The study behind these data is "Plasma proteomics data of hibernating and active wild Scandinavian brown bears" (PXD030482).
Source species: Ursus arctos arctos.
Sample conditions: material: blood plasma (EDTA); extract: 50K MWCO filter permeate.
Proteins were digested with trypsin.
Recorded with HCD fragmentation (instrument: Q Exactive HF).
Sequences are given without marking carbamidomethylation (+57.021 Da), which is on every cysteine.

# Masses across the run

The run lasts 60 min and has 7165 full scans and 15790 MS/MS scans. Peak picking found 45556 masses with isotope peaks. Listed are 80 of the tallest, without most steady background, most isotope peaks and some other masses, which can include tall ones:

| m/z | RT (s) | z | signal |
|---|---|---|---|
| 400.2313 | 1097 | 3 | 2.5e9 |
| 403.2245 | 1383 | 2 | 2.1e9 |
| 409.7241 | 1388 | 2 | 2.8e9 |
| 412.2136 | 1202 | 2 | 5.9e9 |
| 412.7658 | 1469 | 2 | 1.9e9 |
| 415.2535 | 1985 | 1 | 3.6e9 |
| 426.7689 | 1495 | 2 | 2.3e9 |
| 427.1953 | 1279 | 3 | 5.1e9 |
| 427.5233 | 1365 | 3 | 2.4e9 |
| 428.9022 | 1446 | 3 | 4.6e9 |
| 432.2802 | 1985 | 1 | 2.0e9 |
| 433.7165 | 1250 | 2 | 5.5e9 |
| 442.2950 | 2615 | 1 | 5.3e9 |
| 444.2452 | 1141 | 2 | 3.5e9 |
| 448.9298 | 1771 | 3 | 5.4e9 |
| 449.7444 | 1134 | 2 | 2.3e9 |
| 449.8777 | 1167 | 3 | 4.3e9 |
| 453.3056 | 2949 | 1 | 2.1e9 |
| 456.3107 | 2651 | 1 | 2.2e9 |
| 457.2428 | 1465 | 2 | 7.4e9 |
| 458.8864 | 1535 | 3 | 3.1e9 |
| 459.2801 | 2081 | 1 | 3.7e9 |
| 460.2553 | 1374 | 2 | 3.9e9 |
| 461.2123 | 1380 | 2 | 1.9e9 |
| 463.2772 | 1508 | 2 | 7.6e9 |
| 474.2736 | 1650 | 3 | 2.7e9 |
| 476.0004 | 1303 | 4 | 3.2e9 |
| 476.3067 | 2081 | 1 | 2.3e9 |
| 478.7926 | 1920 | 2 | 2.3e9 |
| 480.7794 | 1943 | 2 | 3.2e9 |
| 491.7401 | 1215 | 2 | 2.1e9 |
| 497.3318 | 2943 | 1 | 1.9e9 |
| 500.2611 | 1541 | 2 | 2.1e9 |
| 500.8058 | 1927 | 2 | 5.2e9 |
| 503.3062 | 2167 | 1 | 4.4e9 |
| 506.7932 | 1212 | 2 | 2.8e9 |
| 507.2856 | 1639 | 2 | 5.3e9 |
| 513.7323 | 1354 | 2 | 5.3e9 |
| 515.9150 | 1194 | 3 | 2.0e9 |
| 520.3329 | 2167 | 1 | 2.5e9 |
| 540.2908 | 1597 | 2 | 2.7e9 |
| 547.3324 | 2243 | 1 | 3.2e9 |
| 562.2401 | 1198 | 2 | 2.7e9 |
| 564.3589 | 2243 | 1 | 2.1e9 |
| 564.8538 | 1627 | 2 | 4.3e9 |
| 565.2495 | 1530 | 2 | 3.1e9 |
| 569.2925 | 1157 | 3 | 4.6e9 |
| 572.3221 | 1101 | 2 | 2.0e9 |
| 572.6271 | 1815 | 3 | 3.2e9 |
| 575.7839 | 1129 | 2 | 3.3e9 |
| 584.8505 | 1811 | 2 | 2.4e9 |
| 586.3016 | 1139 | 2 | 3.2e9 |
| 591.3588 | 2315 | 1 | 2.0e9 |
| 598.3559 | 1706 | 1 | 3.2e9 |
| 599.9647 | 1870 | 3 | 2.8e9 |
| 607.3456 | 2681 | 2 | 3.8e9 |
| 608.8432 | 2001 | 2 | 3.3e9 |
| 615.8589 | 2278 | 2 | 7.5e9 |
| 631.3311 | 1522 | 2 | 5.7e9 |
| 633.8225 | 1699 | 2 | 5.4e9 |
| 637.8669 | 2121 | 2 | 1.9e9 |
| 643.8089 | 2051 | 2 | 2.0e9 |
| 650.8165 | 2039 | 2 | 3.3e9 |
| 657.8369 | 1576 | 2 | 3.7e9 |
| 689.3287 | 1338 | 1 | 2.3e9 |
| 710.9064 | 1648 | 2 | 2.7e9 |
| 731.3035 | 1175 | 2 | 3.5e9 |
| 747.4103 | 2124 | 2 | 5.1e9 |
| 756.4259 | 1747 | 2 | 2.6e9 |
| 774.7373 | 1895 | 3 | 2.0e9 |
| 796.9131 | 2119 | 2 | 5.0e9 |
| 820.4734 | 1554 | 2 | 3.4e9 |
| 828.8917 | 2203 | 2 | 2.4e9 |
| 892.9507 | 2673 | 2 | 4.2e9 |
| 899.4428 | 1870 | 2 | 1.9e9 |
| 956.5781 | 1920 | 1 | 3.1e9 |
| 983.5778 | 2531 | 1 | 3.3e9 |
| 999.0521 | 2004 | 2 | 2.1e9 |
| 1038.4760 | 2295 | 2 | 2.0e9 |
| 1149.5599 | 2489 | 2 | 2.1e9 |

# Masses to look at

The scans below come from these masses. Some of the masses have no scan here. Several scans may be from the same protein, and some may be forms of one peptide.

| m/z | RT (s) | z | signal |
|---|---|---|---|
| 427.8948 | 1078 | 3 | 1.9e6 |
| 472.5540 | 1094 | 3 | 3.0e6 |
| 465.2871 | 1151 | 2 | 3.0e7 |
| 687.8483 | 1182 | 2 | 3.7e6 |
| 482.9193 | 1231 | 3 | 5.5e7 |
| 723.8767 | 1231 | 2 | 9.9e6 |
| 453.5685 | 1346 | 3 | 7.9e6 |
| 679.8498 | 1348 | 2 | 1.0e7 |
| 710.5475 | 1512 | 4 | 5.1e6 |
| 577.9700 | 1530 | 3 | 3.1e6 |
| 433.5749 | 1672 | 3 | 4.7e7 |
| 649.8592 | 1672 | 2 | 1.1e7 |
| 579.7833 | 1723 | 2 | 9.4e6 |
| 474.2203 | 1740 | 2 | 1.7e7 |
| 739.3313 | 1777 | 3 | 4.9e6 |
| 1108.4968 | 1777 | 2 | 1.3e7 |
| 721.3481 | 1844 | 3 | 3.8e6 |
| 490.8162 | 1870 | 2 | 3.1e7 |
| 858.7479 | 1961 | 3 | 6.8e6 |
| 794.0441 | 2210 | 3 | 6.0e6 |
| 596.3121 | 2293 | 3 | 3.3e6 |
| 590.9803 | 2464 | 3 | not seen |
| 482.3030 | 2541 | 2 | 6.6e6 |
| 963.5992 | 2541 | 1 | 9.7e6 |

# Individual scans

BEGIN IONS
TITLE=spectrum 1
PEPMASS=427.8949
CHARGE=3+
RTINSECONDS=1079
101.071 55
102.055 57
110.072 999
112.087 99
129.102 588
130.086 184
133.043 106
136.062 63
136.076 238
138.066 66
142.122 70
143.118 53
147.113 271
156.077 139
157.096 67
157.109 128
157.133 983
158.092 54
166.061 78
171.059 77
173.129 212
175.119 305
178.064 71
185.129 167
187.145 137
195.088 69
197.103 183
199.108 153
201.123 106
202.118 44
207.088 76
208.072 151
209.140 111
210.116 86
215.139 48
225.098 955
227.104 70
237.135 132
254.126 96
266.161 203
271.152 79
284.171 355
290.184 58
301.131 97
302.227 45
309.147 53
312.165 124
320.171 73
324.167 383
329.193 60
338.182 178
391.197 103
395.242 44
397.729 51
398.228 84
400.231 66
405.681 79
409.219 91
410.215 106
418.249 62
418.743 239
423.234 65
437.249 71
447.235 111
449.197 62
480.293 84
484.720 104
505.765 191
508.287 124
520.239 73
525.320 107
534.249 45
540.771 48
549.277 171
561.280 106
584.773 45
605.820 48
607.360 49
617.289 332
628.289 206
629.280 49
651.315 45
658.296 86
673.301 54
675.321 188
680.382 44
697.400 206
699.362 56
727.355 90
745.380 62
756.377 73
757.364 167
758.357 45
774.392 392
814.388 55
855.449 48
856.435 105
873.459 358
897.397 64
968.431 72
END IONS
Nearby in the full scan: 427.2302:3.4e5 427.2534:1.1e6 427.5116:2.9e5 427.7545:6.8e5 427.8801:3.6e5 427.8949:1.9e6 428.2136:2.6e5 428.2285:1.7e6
Suggested sequence: ALSHVVNNYHK
Posterior probability: 99%
Peaks accounted for: 110.072 H immonium; 129.102 y1-H2O; 130.086 y1-NH3; 136.076 Y immonium; 147.113 y1; 157.133 a2; 185.129 b2; 266.161 y2-H2O; 284.171 y2; 320.171 int. LSH-H2O; 324.167 int. SHV; 338.182 int. LSH; 409.219 b4; 423.234 int. SHVV; 437.249 int. LSHV; 447.235 y3; 480.293 a5; 505.765 y8²⁺; 508.287 b5; 540.771 y9-NH3²⁺; 549.277 y9²⁺; 561.280 y4; 605.820 y10²⁺; 607.360 b6; 658.296 y5-NH3; 675.321 y5; 757.364 y6-NH3; 774.392 y6; 856.435 y7-NH3; 873.459 y7

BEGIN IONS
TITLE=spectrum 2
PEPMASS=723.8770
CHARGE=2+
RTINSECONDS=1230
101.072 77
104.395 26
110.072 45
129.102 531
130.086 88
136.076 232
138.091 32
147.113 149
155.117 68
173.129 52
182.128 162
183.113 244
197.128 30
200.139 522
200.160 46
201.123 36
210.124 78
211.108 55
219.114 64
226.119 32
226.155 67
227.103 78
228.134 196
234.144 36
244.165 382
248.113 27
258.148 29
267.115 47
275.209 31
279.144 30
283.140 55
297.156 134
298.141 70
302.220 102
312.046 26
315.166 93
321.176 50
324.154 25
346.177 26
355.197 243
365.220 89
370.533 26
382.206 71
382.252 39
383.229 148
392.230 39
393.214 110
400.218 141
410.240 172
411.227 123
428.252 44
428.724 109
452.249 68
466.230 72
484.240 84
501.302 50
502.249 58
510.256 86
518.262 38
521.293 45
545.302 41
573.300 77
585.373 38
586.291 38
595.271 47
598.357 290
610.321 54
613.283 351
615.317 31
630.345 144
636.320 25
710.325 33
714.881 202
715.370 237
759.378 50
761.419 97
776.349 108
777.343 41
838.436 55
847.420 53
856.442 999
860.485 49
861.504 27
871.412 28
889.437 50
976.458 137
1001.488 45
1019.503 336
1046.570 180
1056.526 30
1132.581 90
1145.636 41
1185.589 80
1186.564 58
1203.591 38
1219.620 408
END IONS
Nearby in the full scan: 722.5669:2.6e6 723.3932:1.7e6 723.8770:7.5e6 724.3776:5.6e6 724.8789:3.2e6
Suggested sequence: QVSLYPEKEEPK
Posterior probability: 99%
Peaks accounted for: 101.072 a1; 129.102 y1-H2O; 130.086 y1-NH3; 136.076 Y immonium; 147.113 y1; 173.129 int. SL-CO; 183.113 int. SL-H2O; 200.139 a2; 201.123 int. SL; 210.124 b2-H2O; 211.108 b2-NH3; 226.155 y2-H2O; 227.103 int. PE; 228.134 b2; 244.165 y2; 297.156 b3-H2O; 298.141 b3-NH3; 315.166 b3; 355.197 y3-H2O; 410.240 b4-H2O; 411.227 b4-NH3; 428.252 b4; 428.724 y7²⁺; 484.240 y4-H2O; 502.249 y4; 510.256 y8²⁺; 518.262 int. YPEK; 573.300 b5-H2O; 613.283 int. PEKEE; 630.345 y5; 715.370 precursor-NH3²⁺; 838.436 y7-H2O; 856.442 y7; 1001.488 y8-H2O; 1019.503 y8; 1056.526 b9-H2O; 1132.581 y9; 1185.589 b10-H2O; 1186.564 b10-NH3; 1203.591 b10; 1219.620 y10

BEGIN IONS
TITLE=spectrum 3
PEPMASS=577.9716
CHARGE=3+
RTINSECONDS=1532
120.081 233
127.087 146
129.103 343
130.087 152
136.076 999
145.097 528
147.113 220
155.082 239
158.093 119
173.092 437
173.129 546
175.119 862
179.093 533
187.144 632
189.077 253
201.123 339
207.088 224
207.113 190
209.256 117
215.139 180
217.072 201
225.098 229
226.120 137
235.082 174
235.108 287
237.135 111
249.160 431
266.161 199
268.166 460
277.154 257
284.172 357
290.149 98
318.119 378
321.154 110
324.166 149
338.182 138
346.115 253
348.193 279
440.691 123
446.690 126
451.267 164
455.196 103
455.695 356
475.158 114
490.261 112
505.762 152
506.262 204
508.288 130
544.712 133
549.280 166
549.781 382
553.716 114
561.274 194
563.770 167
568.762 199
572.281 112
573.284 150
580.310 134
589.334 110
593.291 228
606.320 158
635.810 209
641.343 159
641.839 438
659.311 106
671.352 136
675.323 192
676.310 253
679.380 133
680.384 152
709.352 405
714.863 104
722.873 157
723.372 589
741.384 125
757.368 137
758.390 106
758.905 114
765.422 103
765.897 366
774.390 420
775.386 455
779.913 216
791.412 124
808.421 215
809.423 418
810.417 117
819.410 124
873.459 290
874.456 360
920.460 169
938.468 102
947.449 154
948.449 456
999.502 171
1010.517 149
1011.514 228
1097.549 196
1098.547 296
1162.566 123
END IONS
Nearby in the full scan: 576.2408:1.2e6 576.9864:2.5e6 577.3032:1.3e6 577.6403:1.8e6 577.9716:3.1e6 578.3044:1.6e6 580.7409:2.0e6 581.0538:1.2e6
Suggested sequence: ATLYALSHVVNNYHK picked at isotope +2
Posterior probability: 90%
Peaks accounted for: 129.103 y1-H2O; 130.087 y1-NH3; 136.076 Y immonium; 145.097 a2; 147.113 y1; 155.082 b2-H2O; 173.092 b2; 266.161 y2-H2O; 268.166 b3-H2O; 284.172 y2; 324.166 int. SHV; 338.182 int. LSH; 348.193 int. LYA; 505.762 y8²⁺; 506.262 y8²⁺ 13C; 549.280 y9²⁺; 549.781 y9²⁺ 13C; 561.274 y4; 641.343 y11²⁺; 641.839 y11²⁺ 13C; 675.323 y5; 714.863 b13-H2O²⁺; 722.873 y12²⁺; 723.372 y12²⁺ 13C; 757.368 y6-NH3; 774.390 y6; 873.459 y7; 874.456 y7 13C; 1010.517 y8; 1011.514 y8 13C; 1097.549 y9; 1098.547 y9 13C

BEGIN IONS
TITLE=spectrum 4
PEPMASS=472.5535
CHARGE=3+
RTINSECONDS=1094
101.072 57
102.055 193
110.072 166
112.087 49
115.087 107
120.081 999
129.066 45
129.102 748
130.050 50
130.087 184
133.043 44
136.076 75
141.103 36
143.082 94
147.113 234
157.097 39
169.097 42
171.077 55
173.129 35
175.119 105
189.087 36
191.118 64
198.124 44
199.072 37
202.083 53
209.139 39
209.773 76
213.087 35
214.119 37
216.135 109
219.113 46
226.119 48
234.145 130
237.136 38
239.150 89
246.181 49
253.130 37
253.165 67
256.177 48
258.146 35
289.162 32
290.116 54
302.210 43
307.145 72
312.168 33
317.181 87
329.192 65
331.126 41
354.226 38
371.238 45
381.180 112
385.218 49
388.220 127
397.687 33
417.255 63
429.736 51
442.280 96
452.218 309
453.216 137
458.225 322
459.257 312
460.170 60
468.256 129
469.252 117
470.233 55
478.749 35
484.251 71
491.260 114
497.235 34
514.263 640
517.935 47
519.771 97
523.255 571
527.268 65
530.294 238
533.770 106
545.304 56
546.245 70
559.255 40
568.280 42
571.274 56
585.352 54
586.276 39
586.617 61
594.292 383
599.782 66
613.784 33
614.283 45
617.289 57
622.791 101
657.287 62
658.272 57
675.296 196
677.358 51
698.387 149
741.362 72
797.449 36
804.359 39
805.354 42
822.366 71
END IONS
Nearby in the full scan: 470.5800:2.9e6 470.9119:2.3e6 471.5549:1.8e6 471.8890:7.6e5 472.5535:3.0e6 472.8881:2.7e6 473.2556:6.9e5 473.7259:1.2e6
Suggested sequence: SKNSEEFAAAM[Oxidation]SK
Posterior probability: 99%
Peaks accounted for: 102.055 E immonium; 120.081 F immonium; 129.102 y1-H2O; 130.087 y1-NH3; 147.113 y1; 198.124 b2-H2O; 214.119 int. AAA; 216.135 b2; 234.145 y2; 290.116 int. AAM[Oxidation]; 312.168 b3-H2O; 317.181 y3-CH4SO; 331.126 int. NSE; 381.180 y3; 388.220 y4-CH4SO; 452.218 y4; 459.257 y5-CH4SO; 460.170 int. NSEE; 523.255 y5; 530.294 y6-CH4SO; 594.292 y6; 657.287 b6-H2O; 658.272 b6-NH3; 675.296 b6; 677.358 y7-CH4SO; 741.362 y7; 804.359 b7-H2O; 822.366 b7

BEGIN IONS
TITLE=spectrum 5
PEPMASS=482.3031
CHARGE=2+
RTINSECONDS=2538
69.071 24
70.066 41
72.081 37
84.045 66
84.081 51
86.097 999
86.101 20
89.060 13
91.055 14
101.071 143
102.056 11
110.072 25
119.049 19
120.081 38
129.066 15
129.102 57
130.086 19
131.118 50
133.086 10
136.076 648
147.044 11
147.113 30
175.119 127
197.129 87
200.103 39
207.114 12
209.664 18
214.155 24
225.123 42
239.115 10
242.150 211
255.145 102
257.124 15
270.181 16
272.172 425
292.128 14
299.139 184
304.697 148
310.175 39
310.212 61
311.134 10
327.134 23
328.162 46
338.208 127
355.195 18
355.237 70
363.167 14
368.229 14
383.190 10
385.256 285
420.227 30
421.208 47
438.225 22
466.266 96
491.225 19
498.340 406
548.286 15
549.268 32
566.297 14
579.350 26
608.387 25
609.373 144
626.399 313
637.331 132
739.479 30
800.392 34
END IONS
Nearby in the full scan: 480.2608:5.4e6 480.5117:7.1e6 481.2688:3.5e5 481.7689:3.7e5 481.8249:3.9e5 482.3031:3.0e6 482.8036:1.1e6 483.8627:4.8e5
Suggested sequence: [Gln->pyro-Glu]-QIIQLLPR
Posterior probability: 99%
Peaks accounted for: 70.066 P immonium; 84.045 a1; 86.097 L/I immonium; 101.071 Q immonium; 175.119 y1; 197.129 a2; 207.114 b2-H2O; 214.155 int. IQ-CO; 225.123 b2; 242.150 int. IQ; 255.145 y2-NH3; 272.172 y2; 310.212 a3; 338.208 b3; 355.237 int. IIQ; 368.229 y3-NH3; 385.256 y3; 466.266 b4; 498.340 y4; 579.350 b5; 609.373 y5-NH3; 626.399 y5; 739.479 y6

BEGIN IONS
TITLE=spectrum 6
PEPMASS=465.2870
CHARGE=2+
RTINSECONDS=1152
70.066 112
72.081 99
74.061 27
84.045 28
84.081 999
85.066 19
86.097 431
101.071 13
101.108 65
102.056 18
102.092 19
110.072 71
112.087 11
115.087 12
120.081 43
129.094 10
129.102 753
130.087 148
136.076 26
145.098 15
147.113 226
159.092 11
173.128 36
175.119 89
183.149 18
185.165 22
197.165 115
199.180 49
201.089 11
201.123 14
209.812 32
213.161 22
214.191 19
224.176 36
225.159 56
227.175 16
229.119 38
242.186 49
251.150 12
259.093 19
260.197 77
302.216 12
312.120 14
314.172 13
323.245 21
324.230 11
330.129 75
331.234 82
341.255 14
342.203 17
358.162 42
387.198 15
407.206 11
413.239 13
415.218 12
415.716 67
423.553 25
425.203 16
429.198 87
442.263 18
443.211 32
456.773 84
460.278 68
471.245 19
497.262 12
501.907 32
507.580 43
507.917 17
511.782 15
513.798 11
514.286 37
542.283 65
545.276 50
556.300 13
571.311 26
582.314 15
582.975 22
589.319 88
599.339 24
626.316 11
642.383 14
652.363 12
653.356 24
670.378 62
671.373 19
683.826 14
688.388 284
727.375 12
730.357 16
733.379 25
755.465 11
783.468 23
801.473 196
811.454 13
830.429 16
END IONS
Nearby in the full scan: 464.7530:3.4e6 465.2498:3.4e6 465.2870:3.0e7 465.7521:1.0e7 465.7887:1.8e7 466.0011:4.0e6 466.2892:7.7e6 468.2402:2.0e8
Suggested sequence: KLVEEALK
Posterior probability: 99%
Peaks accounted for: 72.081 V immonium; 84.045 E-H2O immonium; 84.081 K-NH3 immonium; 86.097 L/I immonium; 101.108 a1; 102.056 E immonium; 129.102 y1-H2O; 130.087 y1-NH3; 147.113 y1; 214.191 a2; 224.176 b2-H2O; 225.159 b2-NH3; 242.186 b2; 260.197 y2; 312.120 int. EEA-H2O; 314.172 int. EAL; 323.245 b3-H2O; 324.230 b3-NH3; 330.129 int. EEA; 331.234 y3; 341.255 b3; 342.203 int. LVE; 358.162 int. VEE; 429.198 int. VEEA; 442.263 y4-H2O; 443.211 int. EEAL; 456.773 precursor-NH3²⁺; 460.278 y4; 471.245 int. LVEE; 571.311 y5-H2O; 582.314 b5-NH3; 589.319 y5; 599.339 b5; 642.383 a6; 652.363 b6-H2O; 653.356 b6-NH3; 670.378 b6; 688.388 y6; 755.465 a7; 783.468 b7; 801.473 y7

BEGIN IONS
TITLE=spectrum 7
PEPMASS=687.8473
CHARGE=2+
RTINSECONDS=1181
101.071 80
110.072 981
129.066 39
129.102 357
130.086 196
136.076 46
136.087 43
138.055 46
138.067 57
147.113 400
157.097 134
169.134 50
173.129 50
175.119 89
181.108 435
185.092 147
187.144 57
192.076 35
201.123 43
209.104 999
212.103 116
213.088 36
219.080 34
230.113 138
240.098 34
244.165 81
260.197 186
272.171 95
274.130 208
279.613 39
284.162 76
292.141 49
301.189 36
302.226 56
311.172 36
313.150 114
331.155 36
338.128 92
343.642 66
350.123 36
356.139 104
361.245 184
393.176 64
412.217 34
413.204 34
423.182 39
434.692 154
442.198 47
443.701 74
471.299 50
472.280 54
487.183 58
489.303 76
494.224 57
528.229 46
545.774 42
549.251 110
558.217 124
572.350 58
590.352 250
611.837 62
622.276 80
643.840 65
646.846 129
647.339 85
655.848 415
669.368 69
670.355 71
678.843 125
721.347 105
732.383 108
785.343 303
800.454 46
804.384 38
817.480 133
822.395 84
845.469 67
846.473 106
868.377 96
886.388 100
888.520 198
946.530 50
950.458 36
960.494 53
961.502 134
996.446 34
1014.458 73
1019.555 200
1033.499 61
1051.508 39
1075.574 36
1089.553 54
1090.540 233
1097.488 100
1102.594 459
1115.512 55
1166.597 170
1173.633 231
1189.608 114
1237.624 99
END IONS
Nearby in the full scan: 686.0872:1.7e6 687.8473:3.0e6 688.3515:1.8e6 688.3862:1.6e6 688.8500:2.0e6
Suggested sequence: HAM[Oxidation]MAQVTQTLK
Posterior probability: 99%
Peaks accounted for: 101.071 Q immonium; 110.072 H immonium; 129.102 y1-H2O; 130.086 y1-NH3; 147.113 y1; 173.129 int. VT-CO; 181.108 a2; 201.123 int. VT; 209.104 b2; 212.103 int. TQ-H2O; 219.080 int. AM[Oxidation]; 230.113 int. TQ; 260.197 y2; 292.141 b3-CH4SO; 338.128 b3-H2O; 343.642 b6²⁺; 350.123 int. AM[Oxidation]M; 356.139 b3; 361.245 y3; 393.176 b7²⁺; 423.182 b4-CH4SO; 434.692 b8-H2O²⁺; 443.701 b8²⁺; 471.299 y4-H2O; 472.280 y4-NH3; 487.183 b4; 489.303 y4; 549.251 b10-H2O²⁺; 558.217 b5; 590.352 y5; 622.276 b6-CH4SO; 655.848 precursor-CH4SO²⁺; 678.843 precursor-H2O²⁺; 721.347 b7-CH4SO; 785.343 b7; 800.454 y7-NH3; 817.480 y7; 822.395 b8-CH4SO; 868.377 b8-H2O; 886.388 b8; 888.520 y8; 950.458 b9-CH4SO; 996.446 b9-H2O; 1014.458 b9; 1019.555 y9; 1051.508 b10-CH4SO; 1097.488 b10-H2O; 1102.594 y10-CH4SO; 1115.512 b10; 1166.597 y10; 1173.633 y11-CH4SO; 1237.624 y11

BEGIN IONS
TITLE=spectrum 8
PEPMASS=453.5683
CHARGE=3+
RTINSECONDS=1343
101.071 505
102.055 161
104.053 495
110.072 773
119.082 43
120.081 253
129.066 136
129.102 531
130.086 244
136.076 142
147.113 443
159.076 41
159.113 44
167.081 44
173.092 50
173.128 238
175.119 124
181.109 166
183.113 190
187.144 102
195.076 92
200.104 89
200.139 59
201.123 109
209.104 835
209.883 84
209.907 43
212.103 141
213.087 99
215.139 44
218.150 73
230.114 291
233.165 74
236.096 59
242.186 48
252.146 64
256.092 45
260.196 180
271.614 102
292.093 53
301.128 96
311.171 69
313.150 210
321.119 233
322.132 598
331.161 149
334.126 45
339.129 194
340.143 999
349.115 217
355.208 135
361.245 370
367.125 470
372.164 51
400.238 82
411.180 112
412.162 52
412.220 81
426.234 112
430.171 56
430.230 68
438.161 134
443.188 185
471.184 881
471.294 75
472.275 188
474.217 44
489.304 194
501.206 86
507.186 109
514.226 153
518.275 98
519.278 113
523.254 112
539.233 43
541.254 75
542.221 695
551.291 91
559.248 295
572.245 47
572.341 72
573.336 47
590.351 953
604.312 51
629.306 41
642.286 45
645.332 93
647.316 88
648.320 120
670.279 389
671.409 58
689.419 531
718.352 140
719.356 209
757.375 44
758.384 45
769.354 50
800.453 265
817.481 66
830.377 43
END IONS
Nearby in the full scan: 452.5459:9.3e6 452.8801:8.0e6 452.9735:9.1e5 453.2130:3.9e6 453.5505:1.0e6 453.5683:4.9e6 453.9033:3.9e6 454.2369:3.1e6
Against scan 7, the neutral mass is about 16.00 Da lighter. Recurring here: scan 7's b2, y1, y2, y3, y4, y5 and y7. Shifted by that mass: scan 7's b3 to 340.143, b4 to 471.184, b5 to 542.221, b7 to 769.354.
Suggested sequence: HAMMAQVTQTLK
Posterior probability: 99%
Peaks accounted for: 101.071 Q immonium; 104.053 M immonium; 110.072 H immonium; 129.102 y1-H2O; 130.086 y1-NH3; 147.113 y1; 173.128 int. VT-CO; 181.109 a2; 183.113 int. VT-H2O; 187.144 int. TL-CO; 200.104 int. AQ; 201.123 int. VT; 209.104 b2; 212.103 int. TQ-H2O; 215.139 int. TL; 230.114 int. TQ; 236.096 b4²⁺; 242.186 y2-H2O; 260.196 y2; 271.614 b5²⁺; 313.150 int. TQT-H2O; 322.132 b3-H2O; 331.161 int. TQT; 334.126 int. AMM; 340.143 b3; 361.245 y3; 400.238 y7-H2O²⁺; 430.230 int. VTQT; 443.188 a4; 471.184 b4; 471.294 y4-H2O; 472.275 y4-NH3; 489.304 y4; 514.226 a5; 541.254 b10-H2O²⁺; 542.221 b5; 572.341 y5-H2O; 590.351 y5; 642.286 a6; 670.279 b6; 671.409 y6-H2O; 689.419 y6; 769.354 b7; 800.453 y7-NH3; 817.481 y7

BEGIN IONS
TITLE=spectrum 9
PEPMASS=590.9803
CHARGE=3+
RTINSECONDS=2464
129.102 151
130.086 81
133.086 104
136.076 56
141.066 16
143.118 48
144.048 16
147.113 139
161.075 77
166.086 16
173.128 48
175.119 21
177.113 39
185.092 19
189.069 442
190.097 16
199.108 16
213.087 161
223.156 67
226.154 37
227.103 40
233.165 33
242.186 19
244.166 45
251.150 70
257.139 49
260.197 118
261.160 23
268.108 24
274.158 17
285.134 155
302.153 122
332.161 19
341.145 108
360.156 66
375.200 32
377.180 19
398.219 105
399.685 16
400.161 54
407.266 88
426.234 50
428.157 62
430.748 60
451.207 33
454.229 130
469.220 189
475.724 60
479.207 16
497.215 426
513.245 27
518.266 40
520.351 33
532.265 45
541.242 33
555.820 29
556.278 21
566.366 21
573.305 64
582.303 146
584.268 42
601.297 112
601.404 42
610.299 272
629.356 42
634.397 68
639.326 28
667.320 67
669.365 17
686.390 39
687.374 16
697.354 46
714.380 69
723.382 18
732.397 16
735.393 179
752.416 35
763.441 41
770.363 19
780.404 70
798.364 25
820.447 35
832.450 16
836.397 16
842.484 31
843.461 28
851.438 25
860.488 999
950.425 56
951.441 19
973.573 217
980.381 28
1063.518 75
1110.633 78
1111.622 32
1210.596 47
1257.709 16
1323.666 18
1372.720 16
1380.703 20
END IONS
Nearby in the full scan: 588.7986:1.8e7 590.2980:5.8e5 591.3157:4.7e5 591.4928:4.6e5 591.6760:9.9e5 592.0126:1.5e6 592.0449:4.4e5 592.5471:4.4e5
Suggested sequence: MGLPDFHIPENLFLK
Posterior probability: 99%
Peaks accounted for: 129.102 y1-H2O; 130.086 y1-NH3; 147.113 y1; 161.075 a2; 185.092 int. PD-CO; 189.069 b2; 199.108 int. PE-CO; 213.087 int. PD; 223.156 int. HI-CO; 227.103 int. PE; 233.165 int. LF-CO; 242.186 y2-H2O; 251.150 int. HI; 257.139 int. FH-CO; 260.197 y2; 261.160 int. LF; 274.158 a3; 285.134 int. FH; 302.153 b3; 341.145 int. PEN; 360.156 int. PDF; 398.219 int. FHI; 399.685 b7²⁺; 400.161 int. DFH; 407.266 y3; 430.748 y7²⁺; 454.229 int. IPEN; 497.215 int. PDFH; 513.245 int. DFHI; 520.351 y4; 555.820 y9²⁺; 601.297 int. PENLF; 610.299 int. PDFHI; 629.356 y10²⁺; 634.397 y5; 714.380 int. PENLFL; 735.393 y12²⁺; 763.441 y6; 770.363 a7; 798.364 b7; 820.447 y14²⁺; 842.484 y7-H2O; 843.461 y7-NH3; 860.488 y7; 973.573 y8; 1110.633 y9; 1257.709 y10; 1372.720 y11

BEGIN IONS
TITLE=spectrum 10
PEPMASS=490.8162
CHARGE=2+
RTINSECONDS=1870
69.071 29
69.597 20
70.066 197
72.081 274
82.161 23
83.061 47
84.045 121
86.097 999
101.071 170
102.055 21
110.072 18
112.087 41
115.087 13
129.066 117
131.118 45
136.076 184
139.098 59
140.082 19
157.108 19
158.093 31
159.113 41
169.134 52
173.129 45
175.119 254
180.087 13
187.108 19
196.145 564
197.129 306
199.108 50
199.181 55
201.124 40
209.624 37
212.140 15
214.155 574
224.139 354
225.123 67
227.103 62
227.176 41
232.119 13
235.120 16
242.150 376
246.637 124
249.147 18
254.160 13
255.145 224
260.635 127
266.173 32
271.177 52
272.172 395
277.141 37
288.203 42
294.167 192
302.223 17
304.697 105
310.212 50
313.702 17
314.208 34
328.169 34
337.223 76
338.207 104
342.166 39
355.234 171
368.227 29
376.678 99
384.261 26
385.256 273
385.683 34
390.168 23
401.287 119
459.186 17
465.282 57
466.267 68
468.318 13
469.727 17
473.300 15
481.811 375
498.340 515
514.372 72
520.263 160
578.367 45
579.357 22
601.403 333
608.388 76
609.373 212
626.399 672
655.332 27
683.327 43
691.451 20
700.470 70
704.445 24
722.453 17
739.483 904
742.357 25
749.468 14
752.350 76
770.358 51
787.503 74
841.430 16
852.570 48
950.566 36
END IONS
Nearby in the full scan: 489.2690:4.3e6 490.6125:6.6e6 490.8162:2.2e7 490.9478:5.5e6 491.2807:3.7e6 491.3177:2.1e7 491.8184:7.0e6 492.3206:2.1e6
Compared with scan 5, this peptide measures about 17.03 Da heavier. Recurring here: scan 5's y1, y2, y3, y4, y5 and y6. Moved by the same mass: that scan's b2 to 242.150, b3 to 355.234.
Suggested sequence: QIIQLLPR
Posterior probability: 99%
Peaks accounted for: 70.066 P immonium; 84.045 Q-NH3 immonium; 86.097 L/I immonium; 101.071 a1; 112.087 R-NH3 immonium; 157.108 y1-H2O; 158.093 y1-NH3; 175.119 y1; 199.181 int. II-CO; 214.155 a2; 224.139 b2-H2O; 225.123 b2-NH3; 227.176 int. II; 242.150 b2; 254.160 y2-H2O; 255.145 y2-NH3; 272.172 y2; 313.702 y5²⁺; 337.223 b3-H2O; 338.207 b3-NH3; 355.234 b3; 368.227 y3-NH3; 385.256 y3; 465.282 b4-H2O; 466.267 b4-NH3; 468.318 int. IIQL; 481.811 precursor-H2O²⁺; 498.340 y4; 578.367 b5-H2O; 609.373 y5-NH3; 626.399 y5; 691.451 b6-H2O; 722.453 y6-NH3; 739.483 y6; 852.570 y7
Probably co-isolated: RHPEYSVSLLLR [z=3] - 288.203 y2; 294.167 b2; 401.287 y3; 514.372 y4; 520.263 b4; 601.403 y5; 683.327 b5; 700.470 y6; 770.358 b6; 787.503 y7; 950.566 y8

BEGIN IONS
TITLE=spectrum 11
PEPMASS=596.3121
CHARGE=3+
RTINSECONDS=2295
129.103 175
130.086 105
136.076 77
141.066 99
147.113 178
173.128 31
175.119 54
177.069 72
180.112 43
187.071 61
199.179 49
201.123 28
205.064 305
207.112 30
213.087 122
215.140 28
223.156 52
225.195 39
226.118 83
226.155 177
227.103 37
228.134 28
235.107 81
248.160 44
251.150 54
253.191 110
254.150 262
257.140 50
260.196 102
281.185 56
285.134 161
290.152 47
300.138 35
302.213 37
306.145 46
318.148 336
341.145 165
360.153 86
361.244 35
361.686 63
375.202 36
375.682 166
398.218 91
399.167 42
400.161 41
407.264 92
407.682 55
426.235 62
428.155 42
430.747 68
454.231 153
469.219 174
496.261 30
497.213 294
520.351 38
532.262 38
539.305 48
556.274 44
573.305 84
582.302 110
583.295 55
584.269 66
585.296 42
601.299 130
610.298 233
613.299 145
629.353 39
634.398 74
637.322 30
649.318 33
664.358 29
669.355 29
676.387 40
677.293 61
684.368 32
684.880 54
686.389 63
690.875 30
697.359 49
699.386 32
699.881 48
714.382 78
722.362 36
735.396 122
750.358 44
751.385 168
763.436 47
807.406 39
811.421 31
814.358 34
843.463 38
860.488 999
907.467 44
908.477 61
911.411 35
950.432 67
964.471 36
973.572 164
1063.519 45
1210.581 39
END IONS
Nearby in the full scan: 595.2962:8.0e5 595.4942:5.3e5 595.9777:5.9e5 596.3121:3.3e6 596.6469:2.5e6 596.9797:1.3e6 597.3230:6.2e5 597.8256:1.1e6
Relative to scan 9, the neutral mass is about 16.00 Da heavier. The peaks in common include scan 9's y4, y5, y6, y7, y7²⁺, y8, y10²⁺ and y12²⁺. Shifted by that mass, divided by the ion's charge: scan 9's b2 to 205.064, b3 to 318.148, b7 to 814.358, b7²⁺ to 407.682.
Suggested sequence: M[Oxidation]GLPDFHIPENLFLK
Posterior probability: 99%
Peaks accounted for: 129.103 y1-H2O; 130.086 y1-NH3; 141.066 b2-CH4SO; 147.113 y1; 177.069 a2; 205.064 b2; 254.150 b3-CH4SO; 260.196 y2; 290.152 a3; 300.138 b3-H2O; 318.148 b3; 341.145 int. PEN; 360.153 int. PDF; 375.202 int. NLF; 398.218 int. FHI; 400.161 int. DFH; 407.264 y3; 407.682 b7²⁺; 430.747 y7²⁺; 454.231 int. IPEN; 497.213 int. PDFH; 520.351 y4; 601.299 int. PENLF; 610.298 int. PDFHI; 613.299 b6-CH4SO; 629.353 y10²⁺; 634.398 y5; 677.293 b6; 714.382 int. PENLFL; 735.396 y12²⁺; 750.358 b7-CH4SO; 763.436 y6; 814.358 b7; 843.463 y7-NH3; 860.488 y7; 973.572 y8

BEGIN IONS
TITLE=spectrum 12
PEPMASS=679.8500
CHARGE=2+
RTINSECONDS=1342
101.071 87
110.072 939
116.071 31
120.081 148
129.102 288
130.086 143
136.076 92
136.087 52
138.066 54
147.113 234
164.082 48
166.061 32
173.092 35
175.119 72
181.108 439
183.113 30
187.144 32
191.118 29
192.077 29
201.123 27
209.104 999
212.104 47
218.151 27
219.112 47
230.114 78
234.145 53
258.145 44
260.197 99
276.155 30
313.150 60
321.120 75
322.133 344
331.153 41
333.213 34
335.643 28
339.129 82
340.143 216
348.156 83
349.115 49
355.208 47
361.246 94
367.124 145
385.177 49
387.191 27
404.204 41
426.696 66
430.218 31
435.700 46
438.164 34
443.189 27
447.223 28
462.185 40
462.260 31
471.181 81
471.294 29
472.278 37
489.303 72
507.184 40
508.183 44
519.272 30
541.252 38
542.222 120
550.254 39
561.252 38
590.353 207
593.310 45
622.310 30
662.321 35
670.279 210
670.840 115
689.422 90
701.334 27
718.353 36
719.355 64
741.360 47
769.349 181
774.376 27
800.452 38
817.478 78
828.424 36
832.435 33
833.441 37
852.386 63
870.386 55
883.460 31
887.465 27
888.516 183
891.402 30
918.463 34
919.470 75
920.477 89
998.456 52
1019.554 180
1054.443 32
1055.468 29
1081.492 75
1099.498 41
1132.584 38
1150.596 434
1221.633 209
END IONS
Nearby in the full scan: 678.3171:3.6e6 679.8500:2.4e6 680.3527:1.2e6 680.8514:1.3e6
Same neutral mass as scan 8, in a different charge state and at about the same time. Shared peaks include scan 8's b7, y1, y2, y3, y4, y5, y6 and y7.
Suggested sequence: HAMMAQVTQTLK
Posterior probability: 99%
Peaks accounted for: 101.071 Q immonium; 110.072 H immonium; 129.102 y1-H2O; 130.086 y1-NH3; 147.113 y1; 181.108 a2; 183.113 int. VT-H2O; 201.123 int. VT; 209.104 b2; 212.104 int. TQ-H2O; 230.114 int. TQ; 260.197 y2; 322.133 b3-H2O; 335.643 b6²⁺; 340.143 b3; 361.246 y3; 385.177 b7²⁺; 426.696 b8-H2O²⁺; 435.700 b8²⁺; 443.189 a4; 462.185 int. MMAQ; 471.181 b4; 471.294 y4-H2O; 472.278 y4-NH3; 489.303 y4; 541.252 b10-H2O²⁺; 542.222 b5; 550.254 b10²⁺; 590.353 y5; 670.279 b6; 670.840 precursor-H2O²⁺; 689.422 y6; 769.349 b7; 800.452 y7-NH3; 817.478 y7; 852.386 b8-H2O; 888.516 y8; 998.456 b9; 1019.554 y9; 1081.492 b10-H2O; 1099.498 b10; 1132.584 y10-H2O; 1150.596 y10; 1221.633 y11

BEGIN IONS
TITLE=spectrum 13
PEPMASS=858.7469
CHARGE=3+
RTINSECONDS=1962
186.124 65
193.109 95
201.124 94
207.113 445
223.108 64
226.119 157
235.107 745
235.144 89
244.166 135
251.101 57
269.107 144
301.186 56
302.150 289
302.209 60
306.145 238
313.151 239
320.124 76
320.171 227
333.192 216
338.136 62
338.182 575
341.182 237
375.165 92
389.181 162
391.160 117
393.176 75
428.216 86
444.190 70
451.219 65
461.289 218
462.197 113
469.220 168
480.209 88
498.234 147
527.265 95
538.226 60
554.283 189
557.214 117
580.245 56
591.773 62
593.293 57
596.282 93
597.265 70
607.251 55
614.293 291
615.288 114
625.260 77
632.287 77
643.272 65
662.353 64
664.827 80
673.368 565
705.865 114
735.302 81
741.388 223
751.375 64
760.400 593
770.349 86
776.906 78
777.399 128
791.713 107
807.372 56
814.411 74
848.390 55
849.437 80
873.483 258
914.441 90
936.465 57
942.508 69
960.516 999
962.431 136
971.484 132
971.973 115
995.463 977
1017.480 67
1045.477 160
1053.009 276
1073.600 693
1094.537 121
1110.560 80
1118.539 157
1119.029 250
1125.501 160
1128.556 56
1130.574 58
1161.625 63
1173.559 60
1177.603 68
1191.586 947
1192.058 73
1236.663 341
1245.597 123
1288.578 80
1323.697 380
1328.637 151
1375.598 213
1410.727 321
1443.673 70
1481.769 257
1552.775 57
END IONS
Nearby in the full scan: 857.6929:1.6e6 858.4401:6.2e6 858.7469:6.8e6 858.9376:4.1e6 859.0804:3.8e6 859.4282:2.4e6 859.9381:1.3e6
Suggested sequence: SLHMYANSLLDHPVPQTDMTFR picked at isotope +1
Posterior probability: 99%
Peaks accounted for: 201.124 b2; 320.171 b3-H2O; 338.182 b3; 444.190 b8-NH3²⁺; 451.219 b4-H2O; 469.220 b4; 498.234 y8²⁺; 554.283 y4; 614.293 b11-H2O²⁺; 632.287 b5; 664.827 y11²⁺; 770.349 y6; 791.713 y20³⁺; 971.484 y17²⁺; 995.463 y8; 1017.480 b9; 1053.009 y18²⁺; 1094.537 y9; 1118.539 y19²⁺; 1130.574 b10; 1173.559 y10-H2O; 1191.586 y10; 1245.597 b11; 1328.637 y11; 1443.673 y12

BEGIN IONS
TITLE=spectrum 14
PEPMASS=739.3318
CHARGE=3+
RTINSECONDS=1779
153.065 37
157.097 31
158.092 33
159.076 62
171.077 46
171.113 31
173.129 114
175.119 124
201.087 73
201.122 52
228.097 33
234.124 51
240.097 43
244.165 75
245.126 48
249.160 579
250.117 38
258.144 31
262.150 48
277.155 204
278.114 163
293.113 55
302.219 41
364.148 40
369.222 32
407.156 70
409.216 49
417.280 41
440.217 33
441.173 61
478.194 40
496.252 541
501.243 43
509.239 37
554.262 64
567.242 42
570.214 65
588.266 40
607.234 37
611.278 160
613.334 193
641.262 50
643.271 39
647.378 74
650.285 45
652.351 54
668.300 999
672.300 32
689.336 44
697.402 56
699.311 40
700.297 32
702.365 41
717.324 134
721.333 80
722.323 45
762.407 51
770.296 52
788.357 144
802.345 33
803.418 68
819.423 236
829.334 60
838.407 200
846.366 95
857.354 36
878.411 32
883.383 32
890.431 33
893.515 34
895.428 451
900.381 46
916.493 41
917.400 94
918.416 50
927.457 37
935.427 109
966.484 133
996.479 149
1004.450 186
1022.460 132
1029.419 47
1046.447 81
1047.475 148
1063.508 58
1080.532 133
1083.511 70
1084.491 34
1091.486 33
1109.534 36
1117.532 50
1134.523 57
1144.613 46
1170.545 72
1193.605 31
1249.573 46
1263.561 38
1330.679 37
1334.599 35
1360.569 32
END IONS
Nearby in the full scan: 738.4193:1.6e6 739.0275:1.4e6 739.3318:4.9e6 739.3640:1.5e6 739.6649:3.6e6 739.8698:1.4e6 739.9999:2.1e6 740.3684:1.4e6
Suggested sequence: YIYNYEAESSTGVAGDSFSR
Posterior probability: 99%
Peaks accounted for: 157.097 int. GV; 158.092 y1-NH3; 159.076 int. TG; 171.113 int. VA; 175.119 y1; 201.087 int. EA; 245.126 y2-NH3; 249.160 a2; 250.117 int. YN-CO; 258.144 int. TGV; 262.150 y2; 277.155 b2; 278.114 int. YN; 293.113 int. YE; 364.148 int. YEA; 407.156 int. NYE; 409.216 y3; 440.217 b3; 478.194 int. NYEA; 496.252 y4; 554.262 b4; 611.278 y5; 668.300 y6; 699.311 b5-H2O; 700.297 b5-NH3; 717.324 b5; 721.333 y7-H2O; 829.334 b6-NH3; 838.407 y8; 846.366 b6; 895.428 y9; 900.381 b7-NH3; 917.400 b7; 996.479 y10; 1029.419 b8-NH3; 1046.447 b8; 1083.511 y11; 1170.545 y12; 1360.569 b12-H2O

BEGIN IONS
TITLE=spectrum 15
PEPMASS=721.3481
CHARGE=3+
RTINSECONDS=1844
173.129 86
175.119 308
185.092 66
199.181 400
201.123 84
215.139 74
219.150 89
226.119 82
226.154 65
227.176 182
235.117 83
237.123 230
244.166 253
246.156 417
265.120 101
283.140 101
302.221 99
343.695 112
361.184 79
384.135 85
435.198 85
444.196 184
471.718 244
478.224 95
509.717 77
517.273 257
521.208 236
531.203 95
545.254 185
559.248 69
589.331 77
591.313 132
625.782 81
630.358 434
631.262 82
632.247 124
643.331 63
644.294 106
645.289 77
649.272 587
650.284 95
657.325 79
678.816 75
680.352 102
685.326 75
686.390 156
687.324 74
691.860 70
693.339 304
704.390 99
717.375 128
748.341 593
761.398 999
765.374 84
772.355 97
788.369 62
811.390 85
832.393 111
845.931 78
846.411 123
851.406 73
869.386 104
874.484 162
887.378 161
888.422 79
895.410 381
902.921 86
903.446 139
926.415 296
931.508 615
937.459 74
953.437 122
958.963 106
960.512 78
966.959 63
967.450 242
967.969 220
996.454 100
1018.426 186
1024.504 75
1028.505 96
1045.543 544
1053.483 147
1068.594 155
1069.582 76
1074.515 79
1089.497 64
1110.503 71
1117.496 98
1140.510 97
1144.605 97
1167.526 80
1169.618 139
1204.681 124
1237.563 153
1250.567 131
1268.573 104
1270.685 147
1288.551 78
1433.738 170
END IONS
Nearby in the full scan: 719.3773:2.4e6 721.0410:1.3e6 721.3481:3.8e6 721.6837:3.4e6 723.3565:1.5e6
Suggested sequence: DDKREQDMVNGIMLNVER
Posterior probability: 99%
Peaks accounted for: 175.119 y1; 444.196 b7²⁺; 509.717 b8²⁺; 517.273 y4; 559.248 b9²⁺; 630.358 y5; 644.294 b5; 687.324 y12-NH3²⁺; 761.398 y6; 772.355 b6; 869.386 b7-H2O; 874.484 y7; 887.378 b7; 931.508 y8; 1018.426 b8; 1028.505 y9-NH3; 1045.543 y9; 1089.497 a9; 1117.496 b9; 1144.605 y10; 1288.551 b11

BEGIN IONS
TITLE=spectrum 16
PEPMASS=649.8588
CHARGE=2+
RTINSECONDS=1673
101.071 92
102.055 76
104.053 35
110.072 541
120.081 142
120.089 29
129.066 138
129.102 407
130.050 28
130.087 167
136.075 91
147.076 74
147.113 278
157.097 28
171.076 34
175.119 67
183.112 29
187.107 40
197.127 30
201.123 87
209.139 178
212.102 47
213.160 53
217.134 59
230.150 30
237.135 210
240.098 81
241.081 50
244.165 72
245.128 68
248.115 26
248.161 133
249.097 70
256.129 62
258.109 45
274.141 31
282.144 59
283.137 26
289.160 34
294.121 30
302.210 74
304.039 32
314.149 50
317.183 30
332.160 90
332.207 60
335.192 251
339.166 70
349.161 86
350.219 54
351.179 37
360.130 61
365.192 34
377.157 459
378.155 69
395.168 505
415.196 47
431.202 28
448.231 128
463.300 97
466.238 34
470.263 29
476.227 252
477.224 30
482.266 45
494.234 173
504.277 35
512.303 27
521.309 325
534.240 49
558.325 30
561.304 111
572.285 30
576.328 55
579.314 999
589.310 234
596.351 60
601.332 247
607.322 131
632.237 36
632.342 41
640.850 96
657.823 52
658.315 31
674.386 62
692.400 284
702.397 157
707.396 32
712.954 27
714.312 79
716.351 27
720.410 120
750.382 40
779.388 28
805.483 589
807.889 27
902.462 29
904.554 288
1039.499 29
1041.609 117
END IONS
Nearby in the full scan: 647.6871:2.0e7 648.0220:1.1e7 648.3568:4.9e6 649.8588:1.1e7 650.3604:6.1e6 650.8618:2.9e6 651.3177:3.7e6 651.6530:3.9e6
Suggested sequence: EQHVLLPFSTK
Posterior probability: 99%
Peaks accounted for: 101.071 Q immonium; 102.055 a1; 110.072 H immonium; 120.081 F immonium; 129.102 y1-H2O; 130.087 y1-NH3; 147.113 y1; 209.139 int. HV-CO; 213.160 int. VL; 217.134 int. PF-CO; 230.150 y2-H2O; 237.135 int. HV; 240.098 b2-H2O; 241.081 b2-NH3; 245.128 int. PF; 248.161 y2; 258.109 b2; 314.149 int. PFS-H2O; 317.183 y3-H2O; 332.160 int. PFS; 335.192 y3; 350.219 int. HVL; 365.192 int. QHV; 377.157 b3-H2O; 395.168 b3; 463.300 int. HVLL; 466.238 a4; 476.227 b4-H2O; 482.266 y4; 494.234 b4; 512.303 y9-H2O²⁺; 521.309 y9²⁺; 561.304 y5-H2O; 576.328 y10-H2O²⁺; 579.314 y5; 589.310 b5-H2O; 607.322 b5; 640.850 precursor-H2O²⁺; 674.386 y6-H2O; 692.400 y6; 702.397 b6-H2O; 720.410 b6; 805.483 y7; 904.554 y8; 1041.609 y9

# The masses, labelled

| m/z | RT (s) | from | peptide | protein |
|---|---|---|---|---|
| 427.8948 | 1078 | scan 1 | ALSHVVNNYHK | APOB |
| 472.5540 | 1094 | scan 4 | SKNSEEFAAAM[Oxidation]SK | APOB |
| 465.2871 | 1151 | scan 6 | KLVEEALK | APOB |
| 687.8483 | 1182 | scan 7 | HAM[Oxidation]MAQVTQTLK | APOB |
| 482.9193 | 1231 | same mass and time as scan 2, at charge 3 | QVSLYPEKEEPK | APOB |
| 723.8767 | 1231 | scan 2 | QVSLYPEKEEPK | APOB |
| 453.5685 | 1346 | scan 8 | HAMMAQVTQTLK | APOB |
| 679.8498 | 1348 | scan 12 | HAMMAQVTQTLK | APOB |
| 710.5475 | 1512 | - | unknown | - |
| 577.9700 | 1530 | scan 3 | ATLYALSHVVNNYHK picked at isotope +2 | APOB |
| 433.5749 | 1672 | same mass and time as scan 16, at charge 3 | EQHVLLPFSTK | APOB |
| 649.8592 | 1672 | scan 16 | EQHVLLPFSTK | APOB |
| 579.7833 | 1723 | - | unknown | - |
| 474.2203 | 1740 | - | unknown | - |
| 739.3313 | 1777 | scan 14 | YIYNYEAESSTGVAGDSFSR | APOB |
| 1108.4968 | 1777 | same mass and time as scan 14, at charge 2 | YIYNYEAESSTGVAGDSFSR | APOB |
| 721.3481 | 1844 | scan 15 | DDKREQDMVNGIMLNVER | APOB |
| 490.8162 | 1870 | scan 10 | QIIQLLPR | APOB |
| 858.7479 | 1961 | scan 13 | SLHMYANSLLDHPVPQTDMTFR picked at isotope +1 | a variant or close relative of APOB |
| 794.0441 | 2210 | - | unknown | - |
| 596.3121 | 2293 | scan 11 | M[Oxidation]GLPDFHIPENLFLK | a variant or close relative of APOB |
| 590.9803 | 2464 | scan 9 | MGLPDFHIPENLFLK | a variant or close relative of APOB |
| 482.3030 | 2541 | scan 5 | [Gln->pyro-Glu]-QIIQLLPR | APOB |
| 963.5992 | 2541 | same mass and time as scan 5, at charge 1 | [Gln->pyro-Glu]-QIIQLLPR | APOB |

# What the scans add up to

- Scans 1, 2, 3, 4, 5, 6, 7, 8, 9, 10, 11, 12, 13, 14, 15 and 16: 12 peptides of Apolipoprotein B-100 (APOB, A0A8M1F8I6, Ursus maritimus) or of its close relatives.